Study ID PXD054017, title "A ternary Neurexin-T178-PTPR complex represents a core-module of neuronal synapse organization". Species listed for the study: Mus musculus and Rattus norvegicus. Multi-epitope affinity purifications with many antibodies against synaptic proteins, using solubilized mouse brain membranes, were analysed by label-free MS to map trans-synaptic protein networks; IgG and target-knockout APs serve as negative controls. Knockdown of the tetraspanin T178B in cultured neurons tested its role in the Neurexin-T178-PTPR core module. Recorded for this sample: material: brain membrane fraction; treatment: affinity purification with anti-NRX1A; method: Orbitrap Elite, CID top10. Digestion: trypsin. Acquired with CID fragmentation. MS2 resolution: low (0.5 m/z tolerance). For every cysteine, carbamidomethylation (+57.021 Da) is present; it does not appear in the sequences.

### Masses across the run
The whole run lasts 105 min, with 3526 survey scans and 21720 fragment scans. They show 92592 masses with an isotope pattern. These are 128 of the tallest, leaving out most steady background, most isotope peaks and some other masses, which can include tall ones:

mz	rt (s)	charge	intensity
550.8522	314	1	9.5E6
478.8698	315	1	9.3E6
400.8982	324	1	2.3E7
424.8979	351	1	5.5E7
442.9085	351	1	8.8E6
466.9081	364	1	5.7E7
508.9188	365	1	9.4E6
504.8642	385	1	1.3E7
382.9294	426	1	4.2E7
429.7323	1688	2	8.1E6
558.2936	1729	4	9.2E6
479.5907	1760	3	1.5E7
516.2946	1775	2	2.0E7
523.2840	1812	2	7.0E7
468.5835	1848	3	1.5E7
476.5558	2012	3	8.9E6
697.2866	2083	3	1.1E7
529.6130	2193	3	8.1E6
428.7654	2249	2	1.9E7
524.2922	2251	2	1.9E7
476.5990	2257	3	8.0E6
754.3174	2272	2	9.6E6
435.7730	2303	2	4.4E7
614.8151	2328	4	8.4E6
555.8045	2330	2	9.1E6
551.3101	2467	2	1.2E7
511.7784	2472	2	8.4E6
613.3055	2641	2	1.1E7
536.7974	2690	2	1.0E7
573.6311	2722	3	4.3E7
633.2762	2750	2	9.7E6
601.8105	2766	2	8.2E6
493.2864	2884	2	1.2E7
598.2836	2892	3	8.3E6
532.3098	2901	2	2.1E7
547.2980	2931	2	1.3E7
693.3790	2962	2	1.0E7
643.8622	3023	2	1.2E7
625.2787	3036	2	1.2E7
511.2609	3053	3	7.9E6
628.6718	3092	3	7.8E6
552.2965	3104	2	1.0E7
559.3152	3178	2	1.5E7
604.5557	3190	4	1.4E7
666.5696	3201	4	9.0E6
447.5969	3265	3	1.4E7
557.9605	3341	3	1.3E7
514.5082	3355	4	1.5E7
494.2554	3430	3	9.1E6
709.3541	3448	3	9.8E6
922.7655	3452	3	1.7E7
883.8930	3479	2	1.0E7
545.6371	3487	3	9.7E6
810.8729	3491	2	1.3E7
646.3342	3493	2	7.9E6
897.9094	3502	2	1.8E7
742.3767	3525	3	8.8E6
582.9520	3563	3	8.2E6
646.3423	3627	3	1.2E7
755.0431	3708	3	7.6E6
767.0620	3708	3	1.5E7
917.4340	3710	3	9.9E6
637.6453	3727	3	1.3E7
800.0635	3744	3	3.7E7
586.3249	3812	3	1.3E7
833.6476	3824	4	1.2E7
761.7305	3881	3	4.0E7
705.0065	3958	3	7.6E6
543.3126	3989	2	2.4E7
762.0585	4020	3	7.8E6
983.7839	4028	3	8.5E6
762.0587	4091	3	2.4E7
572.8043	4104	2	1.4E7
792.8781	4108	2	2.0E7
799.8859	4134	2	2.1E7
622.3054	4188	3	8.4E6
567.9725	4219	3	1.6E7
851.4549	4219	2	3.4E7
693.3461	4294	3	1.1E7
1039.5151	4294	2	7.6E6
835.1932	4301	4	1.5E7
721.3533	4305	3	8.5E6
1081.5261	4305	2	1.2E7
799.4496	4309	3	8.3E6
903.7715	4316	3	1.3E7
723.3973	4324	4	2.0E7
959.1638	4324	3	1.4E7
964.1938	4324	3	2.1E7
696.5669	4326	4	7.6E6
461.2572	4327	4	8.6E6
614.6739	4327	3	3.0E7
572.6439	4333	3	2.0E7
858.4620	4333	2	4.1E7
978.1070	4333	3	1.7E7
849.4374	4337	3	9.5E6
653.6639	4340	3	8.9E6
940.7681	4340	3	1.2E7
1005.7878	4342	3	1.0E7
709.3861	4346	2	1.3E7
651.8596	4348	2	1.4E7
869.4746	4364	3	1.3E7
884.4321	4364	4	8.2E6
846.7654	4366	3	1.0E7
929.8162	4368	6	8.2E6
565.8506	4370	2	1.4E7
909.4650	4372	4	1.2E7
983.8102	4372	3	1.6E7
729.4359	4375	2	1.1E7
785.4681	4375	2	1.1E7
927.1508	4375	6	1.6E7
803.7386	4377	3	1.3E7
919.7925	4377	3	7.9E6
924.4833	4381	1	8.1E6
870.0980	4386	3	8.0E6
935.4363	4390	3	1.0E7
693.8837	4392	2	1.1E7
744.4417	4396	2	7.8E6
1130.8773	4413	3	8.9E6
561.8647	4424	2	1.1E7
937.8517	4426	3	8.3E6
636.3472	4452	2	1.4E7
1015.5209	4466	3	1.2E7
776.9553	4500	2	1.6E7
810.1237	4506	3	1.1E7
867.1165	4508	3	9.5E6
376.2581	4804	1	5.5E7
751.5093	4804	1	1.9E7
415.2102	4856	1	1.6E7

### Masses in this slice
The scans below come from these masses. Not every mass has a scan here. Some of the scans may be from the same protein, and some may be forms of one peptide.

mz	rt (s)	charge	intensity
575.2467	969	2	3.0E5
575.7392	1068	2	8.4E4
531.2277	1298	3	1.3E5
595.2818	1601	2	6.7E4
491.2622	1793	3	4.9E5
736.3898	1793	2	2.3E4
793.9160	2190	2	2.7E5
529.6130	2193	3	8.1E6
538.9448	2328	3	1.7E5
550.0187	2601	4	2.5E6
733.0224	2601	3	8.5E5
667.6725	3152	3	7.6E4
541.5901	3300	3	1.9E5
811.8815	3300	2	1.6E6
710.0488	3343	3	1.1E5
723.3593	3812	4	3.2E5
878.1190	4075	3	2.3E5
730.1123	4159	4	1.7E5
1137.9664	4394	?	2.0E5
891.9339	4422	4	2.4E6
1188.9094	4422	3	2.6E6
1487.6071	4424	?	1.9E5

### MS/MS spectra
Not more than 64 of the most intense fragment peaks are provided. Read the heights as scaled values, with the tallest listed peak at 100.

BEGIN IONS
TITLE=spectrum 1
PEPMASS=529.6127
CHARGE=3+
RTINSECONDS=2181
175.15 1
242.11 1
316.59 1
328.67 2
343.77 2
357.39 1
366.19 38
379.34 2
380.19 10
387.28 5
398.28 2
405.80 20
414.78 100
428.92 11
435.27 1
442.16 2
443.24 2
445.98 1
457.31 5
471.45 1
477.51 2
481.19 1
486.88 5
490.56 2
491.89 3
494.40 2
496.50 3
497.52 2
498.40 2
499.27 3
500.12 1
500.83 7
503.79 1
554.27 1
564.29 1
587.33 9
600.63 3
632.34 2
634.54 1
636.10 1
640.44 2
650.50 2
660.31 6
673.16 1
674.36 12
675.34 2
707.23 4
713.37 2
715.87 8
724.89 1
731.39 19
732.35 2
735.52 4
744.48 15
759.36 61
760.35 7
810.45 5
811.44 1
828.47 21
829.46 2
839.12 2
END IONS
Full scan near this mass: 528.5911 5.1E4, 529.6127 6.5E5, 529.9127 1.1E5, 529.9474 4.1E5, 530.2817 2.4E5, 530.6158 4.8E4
Assignment: VGGREPYPGSAEVIR (99%)
Source protein: Neurexin-1 (Nrxn1, Q9CS84)
Marked peaks: 387.28 [y3]; 587.33 [y5]; 674.36 [y6]; 731.39 [y7]; 366.19 [y7^2]; 828.47 [y8]; 414.78 [y8^2]; 715.87 [y13^2]; 744.48 [y14^2]; 759.36 [b7]; 380.19 [b7^2]; 428.92 [b8^2]; 457.31 [b9^2]; 500.83 [b10^2]; 713.37 [y7-18]; 810.45 [y8-18]; 405.80 [y8-18^2]; 675.34 [y6 13C]; 732.35 [y7 13C]; 760.35 [b7 13C]; 811.44 [y8-18 13C]; 829.46 [y8 13C]

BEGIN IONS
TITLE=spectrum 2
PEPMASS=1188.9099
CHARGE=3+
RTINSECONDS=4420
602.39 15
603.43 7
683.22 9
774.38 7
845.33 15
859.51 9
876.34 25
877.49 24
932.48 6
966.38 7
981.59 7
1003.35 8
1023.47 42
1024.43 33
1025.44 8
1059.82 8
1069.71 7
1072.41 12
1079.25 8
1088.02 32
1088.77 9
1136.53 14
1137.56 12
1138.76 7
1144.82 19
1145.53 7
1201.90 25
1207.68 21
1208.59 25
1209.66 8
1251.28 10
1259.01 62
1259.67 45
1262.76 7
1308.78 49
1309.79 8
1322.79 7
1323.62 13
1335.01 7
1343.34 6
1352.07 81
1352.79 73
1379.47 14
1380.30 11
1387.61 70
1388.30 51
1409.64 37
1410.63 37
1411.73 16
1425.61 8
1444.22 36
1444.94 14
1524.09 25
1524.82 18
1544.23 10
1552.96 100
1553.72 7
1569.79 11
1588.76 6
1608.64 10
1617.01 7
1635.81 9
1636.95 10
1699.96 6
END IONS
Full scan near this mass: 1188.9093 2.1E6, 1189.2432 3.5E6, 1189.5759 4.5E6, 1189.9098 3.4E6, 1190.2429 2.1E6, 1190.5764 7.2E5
Assignment: EGFQGCLASVDLNGRLPDLISDALFCNGQIER (99%)
Source protein: Neurexin-1 (Nrxn1, Q9CS84)
Marked peaks: 602.39 [y5]; 876.34 [y7]; 1023.47 [y8]; 1136.53 [y9]; 1207.68 [y10]; 1322.79 [y11]; 1409.64 [y12]; 1635.81 [y14]; 1088.02 [y19^2]; 1144.82 [y20^2]; 1259.01 [y22^2]; 1352.07 [y24^2]; 1387.61 [y25^2]; 1444.22 [y26^2]; 1524.09 [y27^2]; 859.51 [b16^2]; 1425.61 [b26^2]; 774.38 [b7-18]; 845.33 [b8-18]; 932.48 [b9-18]; 1259.67 [b12-18]; 1699.96 [b16-18]; 1069.71 [b20-18^2]; 1262.76 [b24-18^2]; 603.43 [y5 13C]; 1024.43 [y8 13C]; 1137.56 [y9 13C]; 1410.63 [y12 13C]; 1636.95 [y14 13C]

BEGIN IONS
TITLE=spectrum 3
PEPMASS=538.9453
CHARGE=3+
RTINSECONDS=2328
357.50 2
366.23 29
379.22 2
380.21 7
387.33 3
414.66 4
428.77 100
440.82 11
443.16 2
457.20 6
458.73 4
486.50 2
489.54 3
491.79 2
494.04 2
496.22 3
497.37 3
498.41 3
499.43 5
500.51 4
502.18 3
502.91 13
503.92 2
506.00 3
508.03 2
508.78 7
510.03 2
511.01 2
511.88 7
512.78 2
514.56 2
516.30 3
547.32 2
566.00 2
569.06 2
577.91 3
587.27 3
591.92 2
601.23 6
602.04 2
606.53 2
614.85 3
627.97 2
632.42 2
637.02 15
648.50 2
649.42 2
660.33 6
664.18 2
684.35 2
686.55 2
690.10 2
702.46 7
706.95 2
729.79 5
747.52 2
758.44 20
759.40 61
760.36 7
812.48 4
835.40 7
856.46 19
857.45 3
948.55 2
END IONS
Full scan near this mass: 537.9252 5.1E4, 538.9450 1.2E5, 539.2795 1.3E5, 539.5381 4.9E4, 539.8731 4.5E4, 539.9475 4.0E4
Against scan 1, this peptide measures about 28.00 Da heavier. The peaks in common include scan 1's b9^2 and y3. Moved by the same mass, divided by the ion's charge: scan 1's y6 to 702.46, y14^2 to 758.44.
Assignment: VGGREPYPGS[Formyl]AEVIR (90%)
Source protein: Neurexin-1 (Nrxn1, Q9CS84)
Marked peaks: 387.33 [y3]; 516.30 [y4]; 702.46 [y6]; 758.44 [y14^2]; 457.20 [b9^2]; 428.77 [y8^2 or b8^2]; 759.40 [y7 or b7]; 856.46 [y8 or b8]

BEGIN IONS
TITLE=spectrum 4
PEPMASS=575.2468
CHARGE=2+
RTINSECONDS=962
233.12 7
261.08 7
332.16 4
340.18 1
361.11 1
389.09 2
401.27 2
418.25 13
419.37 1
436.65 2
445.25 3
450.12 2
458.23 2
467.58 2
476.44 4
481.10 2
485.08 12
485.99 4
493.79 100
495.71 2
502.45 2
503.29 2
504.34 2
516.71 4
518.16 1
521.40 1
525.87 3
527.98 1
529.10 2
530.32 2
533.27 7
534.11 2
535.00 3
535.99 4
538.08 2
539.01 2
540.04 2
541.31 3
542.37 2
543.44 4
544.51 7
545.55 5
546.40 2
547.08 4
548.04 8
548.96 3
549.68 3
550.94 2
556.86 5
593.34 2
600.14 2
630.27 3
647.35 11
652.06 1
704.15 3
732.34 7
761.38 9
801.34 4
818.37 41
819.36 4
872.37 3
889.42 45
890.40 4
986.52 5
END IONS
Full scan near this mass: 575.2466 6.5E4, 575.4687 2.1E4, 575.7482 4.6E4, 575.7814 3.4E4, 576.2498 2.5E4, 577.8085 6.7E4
Assignment: YPAGNNDNER (99%)
Source protein: Neurexin-1 (Nrxn1, Q9CS84)
Marked peaks: 418.25 [y3]; 533.27 [y4]; 647.35 [y5]; 761.38 [y6]; 818.37 [y7]; 889.42 [y8]; 445.25 [y8^2]; 986.52 [y9]; 493.79 [y9^2]; 261.08 [b2]; 332.16 [b3]; 389.09 [b4]; 503.29 [b5]; 732.34 [b7]; 630.27 [y5-17]; 801.34 [y7-17]; 872.37 [y8-17]; 233.12 [a2]; 419.37 [y3 13C]; 534.11 [y4 13C]; 819.36 [y7 13C]; 890.40 [y8 13C]

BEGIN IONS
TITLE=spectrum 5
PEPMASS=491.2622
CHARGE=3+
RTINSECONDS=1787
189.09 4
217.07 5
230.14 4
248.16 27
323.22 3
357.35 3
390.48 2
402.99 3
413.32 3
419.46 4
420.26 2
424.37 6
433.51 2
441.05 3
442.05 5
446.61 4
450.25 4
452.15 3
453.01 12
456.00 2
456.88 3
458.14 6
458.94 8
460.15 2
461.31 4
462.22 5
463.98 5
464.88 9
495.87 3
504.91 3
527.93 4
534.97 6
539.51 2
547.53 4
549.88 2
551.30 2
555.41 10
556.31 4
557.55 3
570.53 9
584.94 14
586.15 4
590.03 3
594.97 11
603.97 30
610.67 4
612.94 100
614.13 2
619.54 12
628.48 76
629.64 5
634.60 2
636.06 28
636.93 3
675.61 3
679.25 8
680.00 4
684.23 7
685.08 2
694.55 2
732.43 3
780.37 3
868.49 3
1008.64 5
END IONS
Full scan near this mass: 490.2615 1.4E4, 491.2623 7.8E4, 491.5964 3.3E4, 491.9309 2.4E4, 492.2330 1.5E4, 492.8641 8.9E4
Assignment: DTSNLHTVKIDTK (99%)
Source protein: Neurexin-1 (Nrxn1, Q9CS84)
Marked peaks: 248.16 [y2]; 527.93 [y9^2]; 584.94 [y10^2]; 628.48 [y11^2]; 679.25 [y12^2]; 453.01 [y12^3]; 217.07 [b2]; 868.49 [b8]; 555.41 [b10^2]; 612.94 [b11^2]; 619.54 [y11-18^2]; 189.09 [a2]; 603.97 [b11-18^2 or y5]

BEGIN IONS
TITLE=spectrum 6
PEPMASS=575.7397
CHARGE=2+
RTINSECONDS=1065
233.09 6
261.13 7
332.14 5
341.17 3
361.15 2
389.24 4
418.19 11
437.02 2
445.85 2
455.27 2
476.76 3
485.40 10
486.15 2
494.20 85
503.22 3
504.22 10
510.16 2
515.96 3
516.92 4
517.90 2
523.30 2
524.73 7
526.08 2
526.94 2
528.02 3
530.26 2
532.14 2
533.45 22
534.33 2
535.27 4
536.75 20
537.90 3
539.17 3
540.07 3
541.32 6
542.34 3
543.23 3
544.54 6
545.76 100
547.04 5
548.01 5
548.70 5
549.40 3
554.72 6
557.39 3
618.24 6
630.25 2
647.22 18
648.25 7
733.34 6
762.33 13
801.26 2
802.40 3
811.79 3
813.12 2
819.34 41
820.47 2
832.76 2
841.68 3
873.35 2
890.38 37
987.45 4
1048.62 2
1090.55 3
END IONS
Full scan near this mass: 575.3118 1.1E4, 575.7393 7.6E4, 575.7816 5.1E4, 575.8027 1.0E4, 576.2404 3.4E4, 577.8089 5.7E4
Assignment: YPAGN[Deamidated]NDNER (50%); YPAGNN[Deamidated]DNER (50%)
Localization is not certain.
Source protein: Neurexin-1 (Nrxn1, Q9CS84)
Marked peaks, taking the likeliest candidate: 418.19 [y3]; 647.22 [y5]; 762.33 [y6]; 819.34 [y7]; 890.38 [y8]; 987.45 [y9]; 494.20 [y9^2]; 261.13 [b2]; 332.14 [b3]; 389.24 [b4]; 504.22 [b5]; 618.24 [b6]; 733.34 [b7]; 630.25 [y5-17]; 802.40 [y7-17]; 873.35 [y8-17]; 485.40 [y9-18^2]; 486.15 [b5-18]; 233.09 [a2]; 361.15 [a4]; 648.25 [y5 13C]; 820.47 [y7 13C]

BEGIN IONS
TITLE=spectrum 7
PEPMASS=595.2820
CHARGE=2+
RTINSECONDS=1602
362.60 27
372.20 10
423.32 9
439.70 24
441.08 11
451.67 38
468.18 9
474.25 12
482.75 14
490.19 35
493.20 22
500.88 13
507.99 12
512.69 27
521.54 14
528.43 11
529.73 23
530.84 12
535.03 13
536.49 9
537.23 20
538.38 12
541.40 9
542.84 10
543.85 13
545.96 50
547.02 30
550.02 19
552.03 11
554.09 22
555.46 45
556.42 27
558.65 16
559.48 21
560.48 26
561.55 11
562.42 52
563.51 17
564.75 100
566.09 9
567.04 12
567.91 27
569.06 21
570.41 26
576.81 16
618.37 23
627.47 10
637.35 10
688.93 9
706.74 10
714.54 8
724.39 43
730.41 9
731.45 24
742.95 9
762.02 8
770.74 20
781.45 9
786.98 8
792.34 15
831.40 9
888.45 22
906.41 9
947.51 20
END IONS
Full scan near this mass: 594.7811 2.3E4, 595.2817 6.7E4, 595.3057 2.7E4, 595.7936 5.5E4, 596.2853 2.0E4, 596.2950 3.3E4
Assignment: EISDDEEKPK (90%)
Source protein: Histidine kinase/HSP90-like ATPase domain-containing protein (ENSRNOG00000065543, A0A8I5ZYT7, Rattus norvegicus)
Marked peaks: 372.20 [y3]; 947.51 [y8]

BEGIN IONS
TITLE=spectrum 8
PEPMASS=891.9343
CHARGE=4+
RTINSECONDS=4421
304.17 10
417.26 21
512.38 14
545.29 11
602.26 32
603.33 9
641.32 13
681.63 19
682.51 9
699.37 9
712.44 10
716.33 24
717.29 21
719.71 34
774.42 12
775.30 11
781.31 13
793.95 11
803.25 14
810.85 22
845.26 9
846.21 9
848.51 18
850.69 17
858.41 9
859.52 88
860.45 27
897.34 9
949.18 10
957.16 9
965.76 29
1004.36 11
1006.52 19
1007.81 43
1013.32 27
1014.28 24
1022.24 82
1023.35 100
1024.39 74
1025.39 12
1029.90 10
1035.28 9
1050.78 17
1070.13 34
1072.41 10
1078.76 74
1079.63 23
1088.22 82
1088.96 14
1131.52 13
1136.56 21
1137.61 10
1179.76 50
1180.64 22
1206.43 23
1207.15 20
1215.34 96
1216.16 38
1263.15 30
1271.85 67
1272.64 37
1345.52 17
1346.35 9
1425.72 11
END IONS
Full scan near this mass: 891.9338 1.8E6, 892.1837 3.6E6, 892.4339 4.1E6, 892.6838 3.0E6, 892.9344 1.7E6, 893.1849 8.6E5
Same neutral mass as scan 2, at another charge and at about the same time. The peaks in common include that scan's b16^2, y5, y8 and y9.
Assignment: EGFQGCLASVDLNGRLPDLISDALFCNGQIER (90%)
Source protein: Neurexin-1 (Nrxn1, Q9CS84)
Marked peaks: 304.17 [y2]; 417.26 [y3]; 545.29 [y4]; 602.26 [y5]; 716.33 [y6]; 1023.35 [y8]; 512.38 [y8^2]; 1136.56 [y9]; 1035.28 [y28^3]; 859.52 [b16^2]; 965.76 [b18^2]; 1022.24 [b19^2]; 1078.76 [b20^2]; 1179.76 [b22^2]; 1215.34 [b23^2]; 1271.85 [b24^2]; 1345.52 [b25^2]; 699.37 [y6-17]; 858.41 [y7-18]; 845.26 [b8-18]; 846.21 [b8-17]; 603.33 [y5 13C]; 1024.39 [y8 13C]; 1137.61 [y9 13C]

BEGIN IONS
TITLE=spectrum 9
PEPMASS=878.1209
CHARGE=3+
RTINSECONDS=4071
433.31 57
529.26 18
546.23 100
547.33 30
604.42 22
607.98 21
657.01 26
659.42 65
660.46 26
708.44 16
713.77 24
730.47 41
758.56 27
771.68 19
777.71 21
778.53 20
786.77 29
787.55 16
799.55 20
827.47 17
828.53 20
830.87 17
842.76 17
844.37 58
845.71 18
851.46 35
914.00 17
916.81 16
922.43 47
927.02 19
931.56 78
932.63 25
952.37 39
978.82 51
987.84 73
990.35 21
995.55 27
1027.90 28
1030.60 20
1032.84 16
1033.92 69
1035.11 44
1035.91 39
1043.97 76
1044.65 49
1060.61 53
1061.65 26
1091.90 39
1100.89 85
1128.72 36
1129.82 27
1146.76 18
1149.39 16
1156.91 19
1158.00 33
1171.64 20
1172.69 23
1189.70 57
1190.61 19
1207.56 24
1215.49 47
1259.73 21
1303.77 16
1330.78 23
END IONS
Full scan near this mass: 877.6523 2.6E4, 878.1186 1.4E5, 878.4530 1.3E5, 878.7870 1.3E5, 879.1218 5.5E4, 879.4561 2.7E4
Assignment: IGVKFNVGTDDIAIEESNAIINDGK (99%)
Source protein: Neurexin-1 (Nrxn1, Q9CS84)
Marked peaks: 433.31 [y4]; 546.23 [y5]; 730.47 [y7]; 844.37 [y8]; 931.56 [y9]; 1060.61 [y10]; 1189.70 [y11]; 758.56 [b7]; 1146.76 [b11]; 1259.73 [b12]; 1330.78 [b13]; 851.46 [b16^2]; 952.37 [b18^2]; 1043.97 [b20^2]; 1100.89 [b21^2]; 1158.00 [b22^2]; 1215.49 [b23^2]; 827.47 [y8-17]; 1171.64 [y11-18]; 657.01 [b13-18^2]; 659.42 [y6 or b6]; 987.84 [b19^2 or y19^2]; 547.33 [y5 13C]; 932.63 [y9 13C]; 1061.65 [y10 13C]; 1190.61 [y11 13C]

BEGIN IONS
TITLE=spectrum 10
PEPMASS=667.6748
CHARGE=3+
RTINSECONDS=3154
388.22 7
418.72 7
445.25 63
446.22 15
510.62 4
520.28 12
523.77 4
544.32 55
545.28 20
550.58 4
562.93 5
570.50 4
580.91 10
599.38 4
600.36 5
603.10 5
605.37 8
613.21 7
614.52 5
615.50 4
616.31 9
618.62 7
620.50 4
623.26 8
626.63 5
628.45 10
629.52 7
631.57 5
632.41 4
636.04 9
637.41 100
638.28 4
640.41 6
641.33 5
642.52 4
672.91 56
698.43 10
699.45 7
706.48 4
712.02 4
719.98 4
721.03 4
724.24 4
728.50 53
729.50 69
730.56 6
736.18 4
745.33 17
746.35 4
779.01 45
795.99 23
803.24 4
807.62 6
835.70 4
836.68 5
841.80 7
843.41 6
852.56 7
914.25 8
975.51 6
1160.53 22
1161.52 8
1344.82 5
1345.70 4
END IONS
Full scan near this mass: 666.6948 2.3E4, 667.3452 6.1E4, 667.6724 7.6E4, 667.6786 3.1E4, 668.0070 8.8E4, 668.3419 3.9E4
Assignment: VLNM[Oxidation]AAEN[Deamidated]DANIAIVGNVR (85%)
Source protein: Neurexin-1 (Nrxn1, Q9CS84)
Marked peaks: 388.22 [y3]; 445.25 [y4]; 544.32 [y5]; 728.50 [y7]; 616.31 [b6]; 745.33 [b7]; 975.51 [b9]; 523.77 [b10^2]; 1160.53 [b11]; 580.91 [b11^2]; 637.41 [b12^2]; 672.91 [b13^2]; 729.50 [b14^2]; 779.01 [b15^2]; 640.41 [y6-17]; 599.38 [b6-17]; 843.41 [b8-17]; 628.45 [b12-18^2]; 446.22 [y4 13C]; 746.35 [b7 13C]; 1161.52 [b11 13C]

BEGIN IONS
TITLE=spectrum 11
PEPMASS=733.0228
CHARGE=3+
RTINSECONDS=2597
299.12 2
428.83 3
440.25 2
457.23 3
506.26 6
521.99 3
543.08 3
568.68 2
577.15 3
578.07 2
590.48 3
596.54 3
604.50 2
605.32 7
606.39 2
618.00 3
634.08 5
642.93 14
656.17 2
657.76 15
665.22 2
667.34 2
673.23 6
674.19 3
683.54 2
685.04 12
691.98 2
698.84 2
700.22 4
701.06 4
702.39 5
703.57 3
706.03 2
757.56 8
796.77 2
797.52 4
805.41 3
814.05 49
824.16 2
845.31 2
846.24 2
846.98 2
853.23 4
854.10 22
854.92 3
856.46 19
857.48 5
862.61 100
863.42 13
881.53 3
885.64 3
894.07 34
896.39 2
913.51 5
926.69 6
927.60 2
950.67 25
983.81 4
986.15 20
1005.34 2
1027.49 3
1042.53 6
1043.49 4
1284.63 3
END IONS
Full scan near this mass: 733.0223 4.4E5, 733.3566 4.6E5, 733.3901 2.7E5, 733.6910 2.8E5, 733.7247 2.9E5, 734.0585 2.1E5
Assignment: GSSNKPLNDNQWHNVMISR (99%)
Source protein: Neurexin-1 (Nrxn1, Q9CS84)
Marked peaks: 506.26 [y4]; 605.32 [y5]; 856.46 [y7]; 1042.53 [y8]; 1284.63 [y10]; 642.93 [y10^2]; 757.56 [y12^2]; 814.05 [y13^2]; 862.61 [y14^2]; 926.69 [y15^2]; 685.04 [y17^3]; 913.51 [b9]; 1027.49 [b10]; 702.39 [y6-17]; 854.10 [y14-17^2]; 667.34 [b7-17]; 896.39 [b9-17]; 606.39 [y5 13C]; 703.57 [y6-17 13C]; 857.48 [y7 13C]; 1043.49 [y8 13C]

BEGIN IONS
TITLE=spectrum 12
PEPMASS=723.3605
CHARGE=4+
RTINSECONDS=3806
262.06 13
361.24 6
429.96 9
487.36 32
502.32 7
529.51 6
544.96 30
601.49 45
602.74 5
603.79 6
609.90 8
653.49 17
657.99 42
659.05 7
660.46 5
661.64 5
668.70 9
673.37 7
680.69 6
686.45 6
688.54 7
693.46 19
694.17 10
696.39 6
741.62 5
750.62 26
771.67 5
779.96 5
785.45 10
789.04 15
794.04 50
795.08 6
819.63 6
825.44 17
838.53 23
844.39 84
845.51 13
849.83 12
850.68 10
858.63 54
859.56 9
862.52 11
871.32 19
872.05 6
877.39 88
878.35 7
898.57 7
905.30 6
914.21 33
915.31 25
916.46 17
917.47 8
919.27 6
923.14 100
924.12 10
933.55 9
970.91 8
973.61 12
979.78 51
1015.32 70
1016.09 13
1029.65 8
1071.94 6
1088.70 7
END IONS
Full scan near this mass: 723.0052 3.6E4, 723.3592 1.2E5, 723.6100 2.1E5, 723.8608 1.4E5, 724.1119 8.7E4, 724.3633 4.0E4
Assignment: FNVGTDDIAIEESNAIIN[Deamidated]DGKYHVVR (95%)
Source protein: Neurexin-1 (Nrxn1, Q9CS84)
Marked peaks: 673.37 [y5]; 429.96 [y7^2]; 973.61 [y8]; 487.36 [y8^2]; 1088.70 [y9]; 544.96 [y9^2]; 601.49 [y10^2]; 657.99 [y11^2]; 693.46 [y12^2]; 750.62 [y13^2]; 794.04 [y14^2]; 923.14 [y16^2]; 979.78 [y17^2]; 1015.32 [y18^2]; 1071.94 [y19^2]; 825.44 [y22^3]; 877.39 [y24^3]; 262.06 [b2]; 361.24 [b3]; 862.52 [b8]; 933.55 [b9]; 696.39 [b13^2]; 789.04 [b15^2]; 914.21 [y16-18^2]; 502.32 [b5-17]; 1029.65 [b10-17]; 779.96 [b15-18^2]; 844.39 [y23^3 or b8-18]; 858.63 [y7 or y15^2]

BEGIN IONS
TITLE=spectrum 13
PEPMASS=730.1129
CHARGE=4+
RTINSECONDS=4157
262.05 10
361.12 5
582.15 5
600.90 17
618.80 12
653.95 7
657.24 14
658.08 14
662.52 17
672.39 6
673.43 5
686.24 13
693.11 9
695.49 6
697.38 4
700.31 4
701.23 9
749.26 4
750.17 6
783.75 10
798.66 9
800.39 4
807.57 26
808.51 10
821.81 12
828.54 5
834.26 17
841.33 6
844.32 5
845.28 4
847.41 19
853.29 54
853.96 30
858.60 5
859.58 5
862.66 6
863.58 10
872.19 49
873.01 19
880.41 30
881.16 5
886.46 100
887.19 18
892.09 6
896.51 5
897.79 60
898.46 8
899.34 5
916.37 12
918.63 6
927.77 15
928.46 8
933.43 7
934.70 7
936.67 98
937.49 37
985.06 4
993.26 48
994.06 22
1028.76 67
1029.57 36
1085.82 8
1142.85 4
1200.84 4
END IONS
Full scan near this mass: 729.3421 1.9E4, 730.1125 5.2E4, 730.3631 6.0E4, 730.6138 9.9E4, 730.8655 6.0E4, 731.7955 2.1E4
Relative to scan 12, this peptide measures about 27.01 Da heavier. The peaks in common include that scan's b2, b3, b9, y12^2 and y13^2. Moved by the same mass, divided by the ion's charge: scan 12's y14^2 to 807.57, y16^2 to 936.67, y17^2 to 993.26, y18^2 to 1028.76, y24^3 to 886.46.
Assignment: FNVGTDDIAIEES[Formyl]NAIINDGKYHVVR (85%)
Source protein: Neurexin-1 (Nrxn1, Q9CS84)
Marked peaks: 858.60 [y7]; 600.90 [y10^2]; 693.11 [y12^2]; 750.17 [y13^2]; 807.57 [y14^2]; 872.19 [y15^2]; 936.67 [y16^2]; 993.26 [y17^2]; 662.52 [y17^3]; 1028.76 [y18^2]; 686.24 [y18^3]; 1142.85 [y20^2]; 853.29 [y23^3]; 886.46 [y24^3]; 262.05 [b2]; 361.12 [b3]; 749.26 [b7]; 933.43 [b9]; 859.58 [b16^2]; 798.66 [y14-18^2]; 844.32 [b8-18]; 701.23 [b13-18^2]; 834.26 [y22^3 or a8]; 916.37 [b9-17 or b17^2]

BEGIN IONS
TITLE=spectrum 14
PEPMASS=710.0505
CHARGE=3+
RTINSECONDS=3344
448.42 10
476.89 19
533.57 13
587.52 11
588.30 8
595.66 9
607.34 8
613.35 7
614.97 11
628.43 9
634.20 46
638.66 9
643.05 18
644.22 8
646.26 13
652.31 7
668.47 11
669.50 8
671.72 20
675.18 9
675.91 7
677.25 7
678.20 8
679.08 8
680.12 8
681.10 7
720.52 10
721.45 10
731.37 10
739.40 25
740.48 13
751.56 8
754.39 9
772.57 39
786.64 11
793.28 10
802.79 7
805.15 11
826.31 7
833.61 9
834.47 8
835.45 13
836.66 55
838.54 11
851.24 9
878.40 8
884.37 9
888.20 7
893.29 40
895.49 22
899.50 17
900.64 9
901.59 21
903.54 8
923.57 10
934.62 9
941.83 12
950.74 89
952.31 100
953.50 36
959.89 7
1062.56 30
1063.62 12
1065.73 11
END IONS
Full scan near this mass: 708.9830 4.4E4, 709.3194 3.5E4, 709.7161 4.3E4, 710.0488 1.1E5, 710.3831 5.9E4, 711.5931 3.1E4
Assignment: NLDLKSDLYIGGVAKETYK isolated at M+1 (99%)
Source protein: Neurexin-1 (Nrxn1, Q9CS84)
Marked peaks: 668.47 [y5]; 739.40 [y6]; 838.54 [y7]; 895.49 [y8]; 952.31 [y9]; 476.89 [y9^2]; 1065.73 [y10]; 533.57 [y10^2]; 614.97 [y11^2]; 772.57 [y14^2]; 836.66 [y15^2]; 893.29 [y16^2]; 950.74 [y17^2]; 634.20 [y17^3]; 899.50 [b8]; 1062.56 [b9]; 671.72 [y12^2 or y18^3]; 721.45 [y6-18 or b14-18^2]; 740.48 [y6 13C]; 900.64 [b8 13C]; 953.50 [y9 13C]; 1063.62 [b9 13C]

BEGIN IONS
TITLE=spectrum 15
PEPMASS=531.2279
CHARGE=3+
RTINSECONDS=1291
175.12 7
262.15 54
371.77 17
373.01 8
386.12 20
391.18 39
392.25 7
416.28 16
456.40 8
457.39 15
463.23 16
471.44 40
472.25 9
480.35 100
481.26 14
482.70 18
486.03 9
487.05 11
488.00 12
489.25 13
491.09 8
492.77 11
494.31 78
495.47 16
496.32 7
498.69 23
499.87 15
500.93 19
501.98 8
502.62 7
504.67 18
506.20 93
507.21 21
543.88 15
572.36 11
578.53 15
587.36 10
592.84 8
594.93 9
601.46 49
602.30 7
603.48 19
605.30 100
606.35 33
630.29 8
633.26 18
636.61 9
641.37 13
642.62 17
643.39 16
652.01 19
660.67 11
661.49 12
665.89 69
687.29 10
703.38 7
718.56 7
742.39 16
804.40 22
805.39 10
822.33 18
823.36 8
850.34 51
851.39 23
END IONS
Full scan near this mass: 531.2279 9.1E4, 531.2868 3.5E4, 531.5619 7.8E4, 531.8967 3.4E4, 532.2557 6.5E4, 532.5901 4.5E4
Assignment: NRDEGS[Formyl]YHVDESR (80%); [Formyl]-NRDEGSYHVDESR (5%)
Localization is not certain.
Source protein: Neurexin-1 (Nrxn1, Q9CS84)
Marked peaks, taking the likeliest candidate: 175.12 [y1]; 262.15 [y2]; 391.18 [y3]; 506.20 [y4]; 605.30 [y5]; 742.39 [y6]; 371.77 [y6^2]; 661.49 [y11^2]; 386.12 [b3]; 572.36 [b5]; 687.29 [b6]; 850.34 [b7]; 494.31 [b8^2]; 543.88 [b9^2]; 601.46 [b10^2]; 665.89 [b11^2]; 392.25 [y3 13C]; 507.21 [y4 13C]; 606.35 [y5 13C]; 851.39 [b7 13C]

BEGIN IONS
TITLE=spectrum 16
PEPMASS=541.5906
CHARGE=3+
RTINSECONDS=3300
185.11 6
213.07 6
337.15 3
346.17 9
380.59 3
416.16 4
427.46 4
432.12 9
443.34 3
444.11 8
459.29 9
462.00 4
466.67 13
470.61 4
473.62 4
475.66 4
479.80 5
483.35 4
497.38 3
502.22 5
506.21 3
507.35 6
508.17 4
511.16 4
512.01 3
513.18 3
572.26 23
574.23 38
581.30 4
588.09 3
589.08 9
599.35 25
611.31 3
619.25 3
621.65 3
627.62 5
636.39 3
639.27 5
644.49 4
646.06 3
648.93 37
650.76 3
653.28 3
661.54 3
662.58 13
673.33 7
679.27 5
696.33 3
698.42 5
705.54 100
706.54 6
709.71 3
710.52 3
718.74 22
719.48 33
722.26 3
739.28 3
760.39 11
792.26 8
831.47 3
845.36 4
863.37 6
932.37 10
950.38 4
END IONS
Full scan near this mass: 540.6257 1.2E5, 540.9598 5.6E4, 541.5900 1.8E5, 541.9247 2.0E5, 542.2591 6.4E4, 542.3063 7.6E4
Assignment: EGFQGCLASVDLNGR (99%)
Source protein: Neurexin-1 (Nrxn1, Q9CS84)
Marked peaks: 346.17 [y3]; 459.29 [y4]; 574.23 [y5]; 673.33 [y6]; 760.39 [y7]; 831.47 [y8]; 416.16 [y8^2]; 581.30 [y11^2]; 718.74 [y13^2]; 679.27 [b6]; 792.26 [b7]; 863.37 [b8]; 432.12 [b8^2]; 950.38 [b9]; 475.66 [b9^2]; 639.27 [b12^2]; 696.33 [b13^2]; 572.26 [y11-18^2]; 444.11 [b4-18]; 502.22 [b5-17]; 845.36 [b8-18]; 932.37 [b9-18]; 466.67 [b9-18^2]

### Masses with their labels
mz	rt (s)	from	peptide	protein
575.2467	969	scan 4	YPAGNNDNER	Nrxn1
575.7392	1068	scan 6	YPAGN[Deamidated]NDNER (site uncertain)	Nrxn1
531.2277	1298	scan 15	NRDEGS[Formyl]YHVDESR (site uncertain)	Nrxn1
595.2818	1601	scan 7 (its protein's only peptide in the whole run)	EISDDEEKPK	Histidine kinase/HSP90-like ATPase domain-containing protein (A0A8I5ZYT7) (rests on one peptide)
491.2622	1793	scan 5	DTSNLHTVKIDTK	Nrxn1
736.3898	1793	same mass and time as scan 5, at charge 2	DTSNLHTVKIDTK	Nrxn1
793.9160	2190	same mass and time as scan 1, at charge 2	VGGREPYPGSAEVIR	Nrxn1
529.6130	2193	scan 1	VGGREPYPGSAEVIR	Nrxn1
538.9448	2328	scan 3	VGGREPYPGS[Formyl]AEVIR	Nrxn1
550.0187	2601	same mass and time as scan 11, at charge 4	GSSNKPLNDNQWHNVMISR	Nrxn1
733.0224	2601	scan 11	GSSNKPLNDNQWHNVMISR	Nrxn1
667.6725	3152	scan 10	VLNM[Oxidation]AAEN[Deamidated]DANIAIVGNVR	Nrxn1
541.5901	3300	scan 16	EGFQGCLASVDLNGR	Nrxn1
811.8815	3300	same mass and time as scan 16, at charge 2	EGFQGCLASVDLNGR	Nrxn1
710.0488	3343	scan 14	NLDLKSDLYIGGVAKETYK isolated at M+1	Nrxn1
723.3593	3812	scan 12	FNVGTDDIAIEESNAIIN[Deamidated]DGKYHVVR	Nrxn1
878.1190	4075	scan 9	IGVKFNVGTDDIAIEESNAIINDGK	Nrxn1
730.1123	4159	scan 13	FNVGTDDIAIEES[Formyl]NAIINDGKYHVVR	Nrxn1
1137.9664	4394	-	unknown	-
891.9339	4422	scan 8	EGFQGCLASVDLNGRLPDLISDALFCNGQIER	Nrxn1
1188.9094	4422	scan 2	EGFQGCLASVDLNGRLPDLISDALFCNGQIER	Nrxn1
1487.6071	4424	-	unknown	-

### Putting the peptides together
- Scans 1, 2, 3, 4, 5, 6, 8, 9, 10, 11, 12, 13, 14, 15 and 16: 11 peptides of Neurexin-1 (Nrxn1, Q9CS84). These scans cover residues 984-1015, 1026-1044, 1054-1085, 1194-1223, 1244-1253, 1314-1332, 1418-1432 and 1464-1476 of its 1514 residues.